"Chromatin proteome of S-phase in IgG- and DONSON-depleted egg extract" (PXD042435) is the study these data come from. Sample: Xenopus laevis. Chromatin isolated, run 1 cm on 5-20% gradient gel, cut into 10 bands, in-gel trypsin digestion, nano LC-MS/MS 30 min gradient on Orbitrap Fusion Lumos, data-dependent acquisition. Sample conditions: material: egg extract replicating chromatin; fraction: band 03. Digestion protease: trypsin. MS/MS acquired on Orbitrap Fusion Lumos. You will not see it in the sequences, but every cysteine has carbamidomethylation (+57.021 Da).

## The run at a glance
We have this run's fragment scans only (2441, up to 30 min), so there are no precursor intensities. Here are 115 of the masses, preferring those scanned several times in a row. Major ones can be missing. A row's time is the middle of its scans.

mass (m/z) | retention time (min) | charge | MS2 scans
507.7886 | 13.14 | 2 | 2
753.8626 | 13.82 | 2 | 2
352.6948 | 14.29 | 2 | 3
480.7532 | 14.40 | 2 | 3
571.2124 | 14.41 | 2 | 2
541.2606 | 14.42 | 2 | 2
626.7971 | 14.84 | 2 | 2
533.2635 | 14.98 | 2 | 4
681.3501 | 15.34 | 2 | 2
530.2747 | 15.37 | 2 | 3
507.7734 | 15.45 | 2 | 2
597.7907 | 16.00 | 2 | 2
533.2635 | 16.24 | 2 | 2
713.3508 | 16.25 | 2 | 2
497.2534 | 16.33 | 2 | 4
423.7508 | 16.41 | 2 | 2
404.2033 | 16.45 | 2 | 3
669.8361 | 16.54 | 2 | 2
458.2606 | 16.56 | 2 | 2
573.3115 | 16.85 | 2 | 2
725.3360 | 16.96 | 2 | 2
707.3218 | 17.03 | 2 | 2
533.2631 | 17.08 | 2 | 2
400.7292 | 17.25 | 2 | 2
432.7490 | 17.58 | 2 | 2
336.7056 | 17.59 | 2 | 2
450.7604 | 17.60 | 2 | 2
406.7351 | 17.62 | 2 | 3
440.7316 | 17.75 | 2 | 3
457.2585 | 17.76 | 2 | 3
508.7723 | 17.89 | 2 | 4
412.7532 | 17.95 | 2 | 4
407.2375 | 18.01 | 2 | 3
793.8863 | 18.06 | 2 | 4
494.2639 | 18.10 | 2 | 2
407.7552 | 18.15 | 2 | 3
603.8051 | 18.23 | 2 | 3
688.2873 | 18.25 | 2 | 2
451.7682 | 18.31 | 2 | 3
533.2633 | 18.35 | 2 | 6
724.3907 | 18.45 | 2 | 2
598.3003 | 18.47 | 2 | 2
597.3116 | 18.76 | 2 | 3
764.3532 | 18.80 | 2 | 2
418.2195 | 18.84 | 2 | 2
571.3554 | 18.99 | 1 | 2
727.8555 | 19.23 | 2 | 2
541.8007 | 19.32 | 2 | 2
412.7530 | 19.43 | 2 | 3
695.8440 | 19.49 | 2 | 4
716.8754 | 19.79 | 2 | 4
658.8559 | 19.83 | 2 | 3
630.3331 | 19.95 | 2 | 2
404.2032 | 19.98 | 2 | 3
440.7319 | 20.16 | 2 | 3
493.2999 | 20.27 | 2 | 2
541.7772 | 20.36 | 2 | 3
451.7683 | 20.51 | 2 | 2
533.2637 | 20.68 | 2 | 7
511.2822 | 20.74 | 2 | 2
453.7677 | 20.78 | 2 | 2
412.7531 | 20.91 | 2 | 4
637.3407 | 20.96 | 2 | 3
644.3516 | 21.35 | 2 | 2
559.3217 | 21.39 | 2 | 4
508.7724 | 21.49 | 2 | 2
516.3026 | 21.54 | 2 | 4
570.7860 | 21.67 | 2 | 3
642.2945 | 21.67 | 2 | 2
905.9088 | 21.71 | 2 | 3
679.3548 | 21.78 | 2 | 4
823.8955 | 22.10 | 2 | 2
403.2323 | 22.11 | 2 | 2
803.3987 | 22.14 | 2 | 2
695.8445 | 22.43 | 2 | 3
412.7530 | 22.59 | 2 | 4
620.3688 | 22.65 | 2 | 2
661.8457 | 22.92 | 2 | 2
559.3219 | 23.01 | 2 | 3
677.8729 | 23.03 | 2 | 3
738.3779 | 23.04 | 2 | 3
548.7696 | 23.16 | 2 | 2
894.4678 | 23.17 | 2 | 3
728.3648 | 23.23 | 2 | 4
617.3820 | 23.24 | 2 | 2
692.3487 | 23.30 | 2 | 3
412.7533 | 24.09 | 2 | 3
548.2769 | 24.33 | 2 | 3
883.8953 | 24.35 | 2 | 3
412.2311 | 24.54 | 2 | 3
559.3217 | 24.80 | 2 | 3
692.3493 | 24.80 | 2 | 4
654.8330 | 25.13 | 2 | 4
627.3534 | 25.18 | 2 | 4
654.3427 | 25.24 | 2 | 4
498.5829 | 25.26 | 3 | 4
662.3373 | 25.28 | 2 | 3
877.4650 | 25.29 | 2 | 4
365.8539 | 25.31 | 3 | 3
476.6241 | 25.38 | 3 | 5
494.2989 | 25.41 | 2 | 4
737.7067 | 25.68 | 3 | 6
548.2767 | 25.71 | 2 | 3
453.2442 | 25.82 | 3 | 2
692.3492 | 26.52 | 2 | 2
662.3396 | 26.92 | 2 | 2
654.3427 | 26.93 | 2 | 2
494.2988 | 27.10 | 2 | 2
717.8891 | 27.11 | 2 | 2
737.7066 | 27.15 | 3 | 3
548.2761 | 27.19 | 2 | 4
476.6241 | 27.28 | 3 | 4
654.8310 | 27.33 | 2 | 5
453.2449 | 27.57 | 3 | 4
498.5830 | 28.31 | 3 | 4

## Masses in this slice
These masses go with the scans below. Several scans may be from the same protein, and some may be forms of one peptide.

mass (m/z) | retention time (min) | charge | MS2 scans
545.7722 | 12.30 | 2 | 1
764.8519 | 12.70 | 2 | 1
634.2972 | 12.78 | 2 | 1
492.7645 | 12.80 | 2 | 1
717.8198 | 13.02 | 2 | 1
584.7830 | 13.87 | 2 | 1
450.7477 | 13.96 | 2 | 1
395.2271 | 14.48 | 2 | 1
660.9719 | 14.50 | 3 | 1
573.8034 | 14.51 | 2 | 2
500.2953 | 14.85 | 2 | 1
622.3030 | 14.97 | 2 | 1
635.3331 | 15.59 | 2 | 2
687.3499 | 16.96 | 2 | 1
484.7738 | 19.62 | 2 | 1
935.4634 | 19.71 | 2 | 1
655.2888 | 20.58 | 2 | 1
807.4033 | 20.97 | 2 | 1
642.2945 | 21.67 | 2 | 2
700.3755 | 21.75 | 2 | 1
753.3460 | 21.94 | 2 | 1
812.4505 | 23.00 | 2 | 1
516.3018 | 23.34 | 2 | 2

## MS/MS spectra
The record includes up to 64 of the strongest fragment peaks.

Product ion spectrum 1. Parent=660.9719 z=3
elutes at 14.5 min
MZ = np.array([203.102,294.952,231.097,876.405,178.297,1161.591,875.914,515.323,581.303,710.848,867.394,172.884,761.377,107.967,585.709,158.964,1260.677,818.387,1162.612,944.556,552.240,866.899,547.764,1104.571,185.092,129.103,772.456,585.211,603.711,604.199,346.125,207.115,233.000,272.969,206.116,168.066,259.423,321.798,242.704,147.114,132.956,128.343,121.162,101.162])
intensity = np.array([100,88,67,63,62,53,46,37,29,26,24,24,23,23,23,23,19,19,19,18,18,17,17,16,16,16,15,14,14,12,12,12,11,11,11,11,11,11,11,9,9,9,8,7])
ID: TEDNTCVGCTAEKPGTIK
Estimated confidence: 0.99
Ion assignments:
147.114 y1
515.323 y5
772.456 y7
944.556 y9
1104.571 y10
1161.591 y11
581.303 y11++
1260.677 y12
710.848 y13++
761.377 y14++
818.387 y15++
875.914 y16++
231.097 b2
346.125 b3
129.103 y1-H2O
866.899 y16-H2O++
867.394 y16-NH3++
203.102 a2

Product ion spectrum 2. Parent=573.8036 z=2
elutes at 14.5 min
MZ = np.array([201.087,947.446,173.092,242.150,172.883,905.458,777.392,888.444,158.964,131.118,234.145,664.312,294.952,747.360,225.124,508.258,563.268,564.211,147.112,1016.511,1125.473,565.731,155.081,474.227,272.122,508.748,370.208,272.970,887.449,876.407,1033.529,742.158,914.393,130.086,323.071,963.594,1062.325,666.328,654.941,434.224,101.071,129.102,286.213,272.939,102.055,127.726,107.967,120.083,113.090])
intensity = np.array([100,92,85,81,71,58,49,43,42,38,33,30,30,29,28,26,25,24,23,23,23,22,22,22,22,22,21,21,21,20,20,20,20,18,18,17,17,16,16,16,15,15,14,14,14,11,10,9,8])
ID: IQQLTEETGK
Estimated confidence: 0.99
Ion assignments:
147.112 y1
434.224 y4
563.268 y5
664.312 y6
777.392 y7
905.458 y8
242.150 b2
370.208 b3
129.102 y1-H2O
130.086 y1-NH3
887.449 y8-H2O
508.258 y9-H2O++
508.748 y9-NH3++
225.124 b2-NH3
101.071 imm(Q)
102.055 imm(E)

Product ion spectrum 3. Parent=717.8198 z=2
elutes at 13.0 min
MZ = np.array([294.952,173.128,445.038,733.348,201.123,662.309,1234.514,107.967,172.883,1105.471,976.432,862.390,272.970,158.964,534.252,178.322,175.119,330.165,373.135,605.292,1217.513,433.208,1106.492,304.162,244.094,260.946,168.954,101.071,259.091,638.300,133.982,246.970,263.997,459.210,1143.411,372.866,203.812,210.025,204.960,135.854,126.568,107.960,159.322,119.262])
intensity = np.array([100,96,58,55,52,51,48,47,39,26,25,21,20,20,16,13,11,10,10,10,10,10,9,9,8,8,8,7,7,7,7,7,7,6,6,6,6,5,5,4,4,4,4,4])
ID: TVEENEAGATEER
Estimated confidence: 0.99
Ion assignments:
175.119 y1
304.162 y2
433.208 y3
534.252 y4
605.292 y5
662.309 y6
733.348 y7
862.390 y8
976.432 y9
1105.471 y10
1234.514 y11
201.123 b2
330.165 b3
459.210 b4
173.128 a2
244.094 int EN
259.091 int EE
373.135 int EEN

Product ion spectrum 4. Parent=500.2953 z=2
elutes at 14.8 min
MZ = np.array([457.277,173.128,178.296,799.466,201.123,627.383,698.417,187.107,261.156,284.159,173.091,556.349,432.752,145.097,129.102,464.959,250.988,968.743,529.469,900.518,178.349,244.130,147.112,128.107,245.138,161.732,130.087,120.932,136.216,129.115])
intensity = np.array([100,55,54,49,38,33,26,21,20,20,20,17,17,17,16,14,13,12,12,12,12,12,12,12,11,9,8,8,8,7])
ID: VTTAAVPVNK
Estimated confidence: 0.99
Ion assignments:
147.112 y1
261.156 y2
457.277 y4
556.349 y5
627.383 y6
698.417 y7
799.466 y8
900.518 y9
201.123 b2
129.102 y1-H2O
130.087 y1-NH3
244.130 y2-NH3
284.159 b3-H2O
173.128 a2
145.097 int TA-CO
173.091 int TA

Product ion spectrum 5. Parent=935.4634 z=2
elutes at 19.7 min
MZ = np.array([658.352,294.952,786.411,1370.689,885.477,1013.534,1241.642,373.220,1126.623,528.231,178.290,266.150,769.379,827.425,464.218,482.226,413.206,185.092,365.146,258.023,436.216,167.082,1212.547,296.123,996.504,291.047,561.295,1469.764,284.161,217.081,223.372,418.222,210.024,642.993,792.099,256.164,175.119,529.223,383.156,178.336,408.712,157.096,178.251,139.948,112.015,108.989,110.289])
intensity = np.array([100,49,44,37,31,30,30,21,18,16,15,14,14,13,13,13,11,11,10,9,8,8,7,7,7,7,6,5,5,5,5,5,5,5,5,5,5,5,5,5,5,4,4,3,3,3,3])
ID: ESPSVEDLQVQPSTPTR
Estimated confidence: 0.99
Ion assignments:
175.119 y1
373.220 y3
561.295 y5
658.352 y6
786.411 y7
885.477 y8
1013.534 y9
1126.623 y10
1241.642 y11
1370.689 y12
1469.764 y13
827.425 y15++
217.081 b2
769.379 y7-NH3
996.504 y9-NH3
296.123 b3-H2O
383.156 b4-H2O
482.226 b5-H2O
157.096 int SP-CO
167.082 int SP-H2O
185.092 int SP
266.150 int PSV-H2O
284.161 int PSV
413.206 int PSVE
528.231 int PSVED

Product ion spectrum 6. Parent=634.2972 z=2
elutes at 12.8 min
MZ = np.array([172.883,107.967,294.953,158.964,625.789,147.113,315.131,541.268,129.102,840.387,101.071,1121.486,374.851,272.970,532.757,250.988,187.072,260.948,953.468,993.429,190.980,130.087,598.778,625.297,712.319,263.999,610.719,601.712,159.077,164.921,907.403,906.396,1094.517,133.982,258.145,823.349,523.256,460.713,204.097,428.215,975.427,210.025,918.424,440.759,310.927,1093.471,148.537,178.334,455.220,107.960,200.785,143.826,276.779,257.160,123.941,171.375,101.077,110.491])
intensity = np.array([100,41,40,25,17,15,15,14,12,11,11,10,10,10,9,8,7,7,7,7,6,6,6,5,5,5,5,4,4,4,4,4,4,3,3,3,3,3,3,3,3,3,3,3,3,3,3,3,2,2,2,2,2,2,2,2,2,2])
ID: ADQLQEQASQK + a sodium ion in place of a proton (+21.982 Da) (site open)
Estimated confidence: 0.90
Ion assignments:
147.113 y1
712.319 y6
840.387 y7
953.468 y8
541.268 y9++
598.778 y10++
187.072 b2
315.131 b3
428.215 b4
906.396 b8
993.429 b9
1121.486 b10
129.102 y1-H2O
130.087 y1-NH3
257.160 y2-H2O
258.145 y2-NH3
532.757 y9-NH3++
159.077 a2
625.297 prec-H2O++
625.789 prec-NH3++
101.071 imm(Q)
907.403 b8 isotope

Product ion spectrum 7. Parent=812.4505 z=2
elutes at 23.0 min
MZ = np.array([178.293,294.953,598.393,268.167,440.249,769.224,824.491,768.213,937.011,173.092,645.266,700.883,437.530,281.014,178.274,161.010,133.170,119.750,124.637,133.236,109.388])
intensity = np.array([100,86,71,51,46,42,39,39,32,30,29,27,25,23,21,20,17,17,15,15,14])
ID: ATLTALDNPEPLQIK
Estimated confidence: 0.60
Other possibilities: none of these, probability 0.40
Ion assignments:
598.393 y5
824.491 y7
173.092 b2
268.167 b3-H2O
440.249 b5-H2O

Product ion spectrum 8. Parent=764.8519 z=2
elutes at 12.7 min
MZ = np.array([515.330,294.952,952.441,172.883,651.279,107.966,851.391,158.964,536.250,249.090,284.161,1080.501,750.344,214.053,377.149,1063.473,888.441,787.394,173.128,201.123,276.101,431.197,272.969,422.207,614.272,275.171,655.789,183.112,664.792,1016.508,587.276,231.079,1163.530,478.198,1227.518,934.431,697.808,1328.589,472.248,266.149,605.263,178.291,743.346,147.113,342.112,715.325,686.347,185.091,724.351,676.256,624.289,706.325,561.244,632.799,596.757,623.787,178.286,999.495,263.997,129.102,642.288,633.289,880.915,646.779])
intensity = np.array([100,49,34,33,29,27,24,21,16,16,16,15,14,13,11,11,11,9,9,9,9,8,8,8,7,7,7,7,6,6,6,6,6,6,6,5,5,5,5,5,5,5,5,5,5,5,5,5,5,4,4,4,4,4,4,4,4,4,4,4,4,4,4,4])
ID: VTTM(ox)QTTVDNM(ox)QK
Estimated confidence: 0.99
Ion assignments:
147.113 y1
275.171 y2
422.207 y3
536.250 y4
651.279 y5
750.344 y6
851.391 y7
952.441 y8
1080.501 y9
614.272 y10++
1328.589 y11
664.792 y11++
715.325 y12++
201.123 b2
129.102 y1-H2O
472.248 y4-CH4SO
587.276 y5-CH4SO
686.347 y6-CH4SO
787.394 y7-CH4SO
888.441 y8-CH4SO
934.431 y8-H2O
1063.473 y9-NH3
1163.530 y10-CH4SO
605.263 y10-H2O++
632.799 y11-CH4SO++
655.789 y11-H2O++
183.112 b2-H2O
284.161 b3-H2O
431.197 b4-H2O
173.128 a2
377.149 int TM(ox)Q
478.198 int TTM(ox)Q

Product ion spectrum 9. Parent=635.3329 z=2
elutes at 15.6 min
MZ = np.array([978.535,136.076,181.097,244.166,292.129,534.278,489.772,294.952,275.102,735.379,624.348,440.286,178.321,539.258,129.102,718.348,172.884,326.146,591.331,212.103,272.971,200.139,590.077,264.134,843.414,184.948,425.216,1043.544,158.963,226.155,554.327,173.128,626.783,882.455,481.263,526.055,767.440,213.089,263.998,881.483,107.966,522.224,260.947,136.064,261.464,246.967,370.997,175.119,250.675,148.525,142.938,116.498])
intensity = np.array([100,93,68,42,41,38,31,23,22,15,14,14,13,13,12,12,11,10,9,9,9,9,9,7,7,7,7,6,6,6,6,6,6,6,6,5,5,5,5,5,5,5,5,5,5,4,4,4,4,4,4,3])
ID: YQPNNVNPVPK
Estimated confidence: 0.99
Ion assignments:
244.166 y2
440.286 y4
554.327 y5
767.440 y7
881.483 y8
978.535 y9
489.772 y9++
292.129 b2
129.102 y1-H2O
226.155 y2-H2O
481.263 y9-NH3++
275.102 b2-NH3
264.134 a2
212.103 int PN
326.146 int PNN
425.216 int PNNV
539.258 int PNNVN
136.076 imm(Y)

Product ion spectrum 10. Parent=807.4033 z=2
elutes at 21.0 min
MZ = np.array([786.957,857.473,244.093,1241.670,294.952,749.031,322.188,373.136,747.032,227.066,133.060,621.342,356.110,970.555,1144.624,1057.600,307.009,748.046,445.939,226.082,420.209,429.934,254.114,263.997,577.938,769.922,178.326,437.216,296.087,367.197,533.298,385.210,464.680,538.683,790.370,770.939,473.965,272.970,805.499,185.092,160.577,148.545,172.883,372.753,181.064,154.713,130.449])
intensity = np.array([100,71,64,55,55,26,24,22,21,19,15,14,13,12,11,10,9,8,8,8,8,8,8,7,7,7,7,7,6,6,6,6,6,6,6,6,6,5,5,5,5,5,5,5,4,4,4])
ID: DQEPSSLPVQIDSAK
Estimated confidence: 0.99
Ion assignments:
420.209 y4
533.298 y5
857.473 y8
970.555 y9
1057.600 y10
1144.624 y11
1241.670 y12
621.342 y12++
244.093 b2
373.136 b3
226.082 b2-H2O
227.066 b2-NH3
356.110 b3-NH3
185.092 int PS
385.210 int PSSL

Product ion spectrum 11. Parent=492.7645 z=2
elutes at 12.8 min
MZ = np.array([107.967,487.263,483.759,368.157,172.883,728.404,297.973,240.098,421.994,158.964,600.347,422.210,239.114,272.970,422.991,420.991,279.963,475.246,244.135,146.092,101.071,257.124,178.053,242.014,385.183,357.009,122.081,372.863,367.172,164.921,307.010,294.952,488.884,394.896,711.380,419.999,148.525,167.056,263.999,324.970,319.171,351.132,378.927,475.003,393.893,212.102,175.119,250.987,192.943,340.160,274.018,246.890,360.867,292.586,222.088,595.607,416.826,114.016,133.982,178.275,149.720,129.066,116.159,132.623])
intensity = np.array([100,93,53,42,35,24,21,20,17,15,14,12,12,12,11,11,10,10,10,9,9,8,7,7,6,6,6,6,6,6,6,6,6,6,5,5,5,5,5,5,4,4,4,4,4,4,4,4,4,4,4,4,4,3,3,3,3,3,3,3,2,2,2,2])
ID: QQQLPAGSR
Estimated confidence: 0.99
Ion assignments:
175.119 y1
319.171 y3
487.263 y5
244.135 y5++
600.347 y6
728.404 y7
257.124 b2
385.183 b3
711.380 y7-NH3
239.114 b2-H2O
240.098 b2-NH3
367.172 b3-H2O
368.157 b3-NH3
101.071 a1
483.759 prec-H2O++
129.066 int AG

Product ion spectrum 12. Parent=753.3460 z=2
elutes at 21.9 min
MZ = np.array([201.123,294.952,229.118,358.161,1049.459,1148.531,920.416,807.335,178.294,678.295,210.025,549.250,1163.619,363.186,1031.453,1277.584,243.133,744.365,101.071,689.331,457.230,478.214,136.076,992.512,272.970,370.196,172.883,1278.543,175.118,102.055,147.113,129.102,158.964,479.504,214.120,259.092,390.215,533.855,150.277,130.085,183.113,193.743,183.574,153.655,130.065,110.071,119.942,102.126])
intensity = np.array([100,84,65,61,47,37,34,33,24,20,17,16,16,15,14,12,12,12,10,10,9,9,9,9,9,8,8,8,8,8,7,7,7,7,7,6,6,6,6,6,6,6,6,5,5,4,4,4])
ID: DLEVELEEADSEK
Estimated confidence: 0.99
Ion assignments:
147.113 y1
363.186 y3
478.214 y4
549.250 y5
678.295 y6
807.335 y7
920.416 y8
1049.459 y9
1148.531 y10
1277.584 y11
229.118 b2
358.161 b3
457.230 b4
129.102 y1-H2O
130.085 y1-NH3
1031.453 y9-H2O
201.123 a2
243.133 int LE
259.092 int EE
102.055 imm(E)

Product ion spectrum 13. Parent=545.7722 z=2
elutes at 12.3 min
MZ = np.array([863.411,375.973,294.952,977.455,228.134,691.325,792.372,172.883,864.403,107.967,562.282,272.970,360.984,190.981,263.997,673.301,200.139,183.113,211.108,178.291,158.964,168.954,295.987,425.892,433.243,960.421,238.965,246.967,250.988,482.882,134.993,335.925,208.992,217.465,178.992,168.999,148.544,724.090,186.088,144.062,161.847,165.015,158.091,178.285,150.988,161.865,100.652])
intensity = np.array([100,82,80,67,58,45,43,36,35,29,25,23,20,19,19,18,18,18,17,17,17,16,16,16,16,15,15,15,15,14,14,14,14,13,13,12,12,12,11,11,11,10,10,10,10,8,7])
ID: INATEEQASK
Estimated confidence: 0.99
Ion assignments:
433.243 y4
562.282 y5
691.325 y6
792.372 y7
863.411 y8
977.455 y9
228.134 b2
960.421 y9-NH3
211.108 b2-NH3
200.139 a2

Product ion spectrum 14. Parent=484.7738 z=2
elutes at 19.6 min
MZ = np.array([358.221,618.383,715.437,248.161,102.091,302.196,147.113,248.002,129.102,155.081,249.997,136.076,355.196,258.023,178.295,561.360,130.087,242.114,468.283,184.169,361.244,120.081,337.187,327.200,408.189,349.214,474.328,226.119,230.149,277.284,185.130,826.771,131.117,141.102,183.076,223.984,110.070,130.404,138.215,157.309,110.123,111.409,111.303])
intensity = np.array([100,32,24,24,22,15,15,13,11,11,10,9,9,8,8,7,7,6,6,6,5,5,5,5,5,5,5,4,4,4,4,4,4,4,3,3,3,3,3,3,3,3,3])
ID: (pyro)-QAAPGSIITK
Estimated confidence: 0.99
Ion assignments:
147.113 y1
248.161 y2
361.244 y3
474.328 y4
561.360 y5
618.383 y6
715.437 y7
358.221 y7++
183.076 b2
408.189 b5
129.102 y1-H2O
130.087 y1-NH3
230.149 y2-H2O
349.214 y7-H2O++
155.081 a2
226.119 a3
242.114 int PGS
355.196 int PGSI
468.283 int PGSII

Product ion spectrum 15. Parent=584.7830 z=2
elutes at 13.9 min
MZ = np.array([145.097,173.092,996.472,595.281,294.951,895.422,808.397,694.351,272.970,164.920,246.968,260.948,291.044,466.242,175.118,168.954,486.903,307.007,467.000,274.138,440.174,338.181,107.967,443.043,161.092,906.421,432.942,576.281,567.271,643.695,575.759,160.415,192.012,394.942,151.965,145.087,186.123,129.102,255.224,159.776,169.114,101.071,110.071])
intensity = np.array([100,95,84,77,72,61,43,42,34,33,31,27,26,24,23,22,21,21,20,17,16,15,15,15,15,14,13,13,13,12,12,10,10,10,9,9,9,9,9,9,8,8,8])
ID: TATSNVEQYR
Estimated confidence: 0.99
Ion assignments:
175.118 y1
338.181 y2
466.242 y3
595.281 y4
694.351 y5
808.397 y6
895.422 y7
996.472 y8
173.092 b2
274.138 b3
145.097 a2
101.071 imm(Q)

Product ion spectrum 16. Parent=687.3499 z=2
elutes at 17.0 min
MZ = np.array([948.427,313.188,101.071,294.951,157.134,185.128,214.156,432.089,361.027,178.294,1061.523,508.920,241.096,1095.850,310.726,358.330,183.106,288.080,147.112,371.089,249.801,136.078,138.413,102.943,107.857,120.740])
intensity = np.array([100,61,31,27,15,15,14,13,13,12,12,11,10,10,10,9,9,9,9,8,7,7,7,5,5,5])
ID: ALQIPSNESDATK
Estimated confidence: 0.75
Other possibilities: none of these, probability 0.25
Ion assignments:
147.112 y1
948.427 y9
1061.523 y10
185.128 b2
313.188 b3
157.134 a2
101.071 imm(Q)

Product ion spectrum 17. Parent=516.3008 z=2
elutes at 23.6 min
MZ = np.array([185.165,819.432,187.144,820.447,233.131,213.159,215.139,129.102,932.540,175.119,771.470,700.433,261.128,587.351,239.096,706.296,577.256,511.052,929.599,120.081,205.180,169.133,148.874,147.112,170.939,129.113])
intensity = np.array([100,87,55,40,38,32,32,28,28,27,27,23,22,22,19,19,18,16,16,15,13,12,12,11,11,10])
ID: unassigned

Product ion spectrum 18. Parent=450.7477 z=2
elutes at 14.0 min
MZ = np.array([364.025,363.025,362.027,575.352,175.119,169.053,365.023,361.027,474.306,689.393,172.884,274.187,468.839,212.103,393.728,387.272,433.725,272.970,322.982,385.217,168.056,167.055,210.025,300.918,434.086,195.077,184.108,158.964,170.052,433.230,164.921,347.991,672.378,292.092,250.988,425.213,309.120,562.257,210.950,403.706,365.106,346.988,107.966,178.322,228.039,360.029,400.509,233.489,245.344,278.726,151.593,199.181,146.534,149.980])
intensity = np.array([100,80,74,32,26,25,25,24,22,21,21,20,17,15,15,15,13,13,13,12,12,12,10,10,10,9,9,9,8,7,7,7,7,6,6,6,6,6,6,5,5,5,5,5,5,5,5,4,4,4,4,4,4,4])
ID: NPNTSIVR
Estimated confidence: 0.99
Ion assignments:
175.119 y1
274.187 y2
387.272 y3
474.306 y4
575.352 y5
689.393 y6
393.728 y7++
212.103 b2
385.217 y7-NH3++
195.077 b2-NH3
309.120 b3-NH3
184.108 a2

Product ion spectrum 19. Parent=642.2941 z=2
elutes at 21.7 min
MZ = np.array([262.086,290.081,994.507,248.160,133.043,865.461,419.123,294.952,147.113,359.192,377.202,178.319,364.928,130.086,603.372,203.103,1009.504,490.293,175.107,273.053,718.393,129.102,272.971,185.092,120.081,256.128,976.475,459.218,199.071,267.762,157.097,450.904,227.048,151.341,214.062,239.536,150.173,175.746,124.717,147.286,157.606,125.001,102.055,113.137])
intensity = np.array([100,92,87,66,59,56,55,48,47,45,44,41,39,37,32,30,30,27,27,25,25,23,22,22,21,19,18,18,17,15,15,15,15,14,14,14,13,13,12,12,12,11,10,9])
ID: CEEFDLIETK
Estimated confidence: 0.99
Ion assignments:
147.113 y1
248.160 y2
377.202 y3
490.293 y4
603.372 y5
718.393 y6
865.461 y7
994.507 y8
290.081 b2
419.123 b3
129.102 y1-H2O
130.086 y1-NH3
359.192 y3-H2O
133.043 a1
262.086 a2
102.055 imm(E)
120.081 imm(F)

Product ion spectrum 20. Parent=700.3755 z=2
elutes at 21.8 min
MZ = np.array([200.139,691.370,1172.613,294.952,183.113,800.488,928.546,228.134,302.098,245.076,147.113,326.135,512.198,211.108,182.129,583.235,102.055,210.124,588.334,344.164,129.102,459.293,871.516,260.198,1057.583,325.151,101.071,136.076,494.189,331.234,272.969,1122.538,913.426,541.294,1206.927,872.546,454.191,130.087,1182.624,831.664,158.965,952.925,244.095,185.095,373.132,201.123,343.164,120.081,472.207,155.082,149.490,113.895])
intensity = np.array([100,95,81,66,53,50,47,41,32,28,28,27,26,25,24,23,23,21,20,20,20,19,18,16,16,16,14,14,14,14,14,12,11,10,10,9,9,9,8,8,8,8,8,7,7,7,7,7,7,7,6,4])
ID: QVDEGAVLEQAIK
Estimated confidence: 0.99
Ion assignments:
147.113 y1
260.198 y2
331.234 y3
459.293 y4
588.334 y5
800.488 y7
871.516 y8
928.546 y9
1057.583 y10
1172.613 y11
228.134 b2
343.164 b3
472.207 b4
129.102 y1-H2O
130.087 y1-NH3
210.124 b2-H2O
211.108 b2-NH3
325.151 b3-H2O
326.135 b3-NH3
454.191 b4-H2O
512.198 b5-NH3
583.235 b6-NH3
1122.538 b11-H2O
101.071 a1
200.139 a2
691.370 prec-H2O++
245.076 int DE
302.098 int DEG
102.055 imm(E)

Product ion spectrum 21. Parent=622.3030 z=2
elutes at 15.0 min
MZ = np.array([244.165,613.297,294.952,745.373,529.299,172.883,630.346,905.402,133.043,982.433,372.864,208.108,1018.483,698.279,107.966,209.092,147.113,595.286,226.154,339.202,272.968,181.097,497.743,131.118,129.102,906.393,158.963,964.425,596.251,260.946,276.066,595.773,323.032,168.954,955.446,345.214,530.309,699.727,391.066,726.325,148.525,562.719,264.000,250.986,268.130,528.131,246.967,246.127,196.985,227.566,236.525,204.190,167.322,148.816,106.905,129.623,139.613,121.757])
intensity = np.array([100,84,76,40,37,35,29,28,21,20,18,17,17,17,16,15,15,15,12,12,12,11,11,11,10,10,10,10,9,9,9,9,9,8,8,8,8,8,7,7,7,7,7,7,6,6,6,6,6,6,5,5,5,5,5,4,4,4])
ID: QPLCDTPSTPK
Estimated confidence: 0.99
Ion assignments:
147.113 y1
244.165 y2
345.214 y3
529.299 y5
630.346 y6
745.373 y7
905.402 y8
1018.483 y9
339.202 b3
129.102 y1-H2O
226.154 y2-H2O
208.108 b2-H2O
209.092 b2-NH3
596.251 b5-H2O
698.279 b6-NH3
982.433 b9-H2O
613.297 prec-H2O++
276.066 int CD
133.043 imm(C(cam))

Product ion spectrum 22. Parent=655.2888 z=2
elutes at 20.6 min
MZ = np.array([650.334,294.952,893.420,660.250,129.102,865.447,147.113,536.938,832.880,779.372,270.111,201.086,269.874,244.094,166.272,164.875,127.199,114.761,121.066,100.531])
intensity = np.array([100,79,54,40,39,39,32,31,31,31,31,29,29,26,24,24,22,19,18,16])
ID: (ac)-ASSENEPFCVK
Estimated confidence: 0.99
Ion assignments:
147.113 y1
650.334 y5
779.372 y6
893.420 y7
201.086 b2
660.250 b6
129.102 y1-H2O
270.111 b3-H2O
244.094 int EN

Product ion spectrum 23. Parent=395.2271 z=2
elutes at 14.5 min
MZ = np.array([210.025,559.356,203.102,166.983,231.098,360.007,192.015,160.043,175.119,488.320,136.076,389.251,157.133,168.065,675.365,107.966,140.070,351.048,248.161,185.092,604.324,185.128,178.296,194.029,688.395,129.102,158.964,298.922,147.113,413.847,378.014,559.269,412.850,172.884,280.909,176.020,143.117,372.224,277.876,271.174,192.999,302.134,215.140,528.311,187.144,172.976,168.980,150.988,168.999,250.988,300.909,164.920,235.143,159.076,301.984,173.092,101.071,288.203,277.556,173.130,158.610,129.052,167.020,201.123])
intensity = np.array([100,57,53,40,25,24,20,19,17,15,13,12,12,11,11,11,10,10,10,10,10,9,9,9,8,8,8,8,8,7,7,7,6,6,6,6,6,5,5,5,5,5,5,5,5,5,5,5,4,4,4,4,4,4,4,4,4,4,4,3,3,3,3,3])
ID: TEAVTIR
Estimated confidence: 0.99
Ion assignments:
175.119 y1
288.203 y2
389.251 y3
488.320 y4
559.356 y5
688.395 y6
231.098 b2
302.134 b3
271.174 y2-NH3
372.224 y3-NH3
203.102 a2

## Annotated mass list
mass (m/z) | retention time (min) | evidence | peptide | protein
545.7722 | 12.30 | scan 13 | INATEEQASK | ahctf1
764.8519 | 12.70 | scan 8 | VTTM(ox)QTTVDNM(ox)QK | tpr
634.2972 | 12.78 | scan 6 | ADQLQEQASQK with a sodium ion in place of a proton (+21.982 Da) (unlocalised) | tpr
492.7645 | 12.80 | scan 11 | QQQLPAGSR | cabin1.L
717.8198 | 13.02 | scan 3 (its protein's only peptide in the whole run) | TVEENEAGATEER | baz2a (rests on one peptide)
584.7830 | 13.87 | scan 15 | TATSNVEQYR | tpr
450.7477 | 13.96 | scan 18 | NPNTSIVR | ahctf1
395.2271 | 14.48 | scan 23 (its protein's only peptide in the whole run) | TEAVTIR | irag2.L (rests on one peptide)
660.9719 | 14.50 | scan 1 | TEDNTCVGCTAEKPGTIK | nup153.S
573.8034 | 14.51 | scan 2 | IQQLTEETGK | tpr
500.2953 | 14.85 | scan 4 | VTTAAVPVNK | tpr
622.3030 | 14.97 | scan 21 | QPLCDTPSTPK | cabin1.L
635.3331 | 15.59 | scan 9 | YQPNNVNPVPK | tjp1.S
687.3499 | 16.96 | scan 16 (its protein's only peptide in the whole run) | ALQIPSNESDATK (uncertain) | rlf.S, if the peptide is right (rests on one peptide)
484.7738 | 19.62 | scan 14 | (pyro)-QAAPGSIITK | ahctf1
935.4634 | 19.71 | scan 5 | ESPSVEDLQVQPSTPTR | ahctf1
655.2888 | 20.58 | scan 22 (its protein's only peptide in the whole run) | (ac)-ASSENEPFCVK | topbp1-A (rests on one peptide)
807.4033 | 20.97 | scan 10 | DQEPSSLPVQIDSAK | tjp1.S
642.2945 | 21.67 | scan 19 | CEEFDLIETK | ahctf1
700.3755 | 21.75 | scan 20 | QVDEGAVLEQAIK | cabin1.L
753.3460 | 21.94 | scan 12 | DLEVELEEADSEK | ahctf1
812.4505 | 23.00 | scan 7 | ATLTALDNPEPLQIK (uncertain) | ahctf1, if the peptide is right
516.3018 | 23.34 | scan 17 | unknown | -

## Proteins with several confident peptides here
- Scans 2, 4, 6, 8 and 15: 5 peptides of Nucleoprotein TPR (tpr, Q5EE04). These scans cover residues 632-641, 1040-1049, 1136-1146, 1162-1174 and 1346-1355 of its 1997 residues.
- Scans 5, 12, 13, 14, 18 and 19: 6 peptides of Protein ELYS (ahctf1, Q5U249). These scans cover residues 1038-1047, 1478-1500, 1894-1910, 2130-2139 and 2189-2196 of its 2408 residues. Scan 7 may belong here too.
- Scans 9 and 10: 2 peptides of Zona occludens protein 1 (tjp1.S, A0A8J1MLR4). These scans cover residues 1072-1086 and 1681-1691 of its 1847 residues.
- Scans 11, 20 and 21: 3 peptides of Calcineurin-binding protein cabin-1 (cabin1.L, A0A1L8I0F0). These scans cover residues 1789-1797, 1862-1874 and 1887-1897 of its 2143 residues.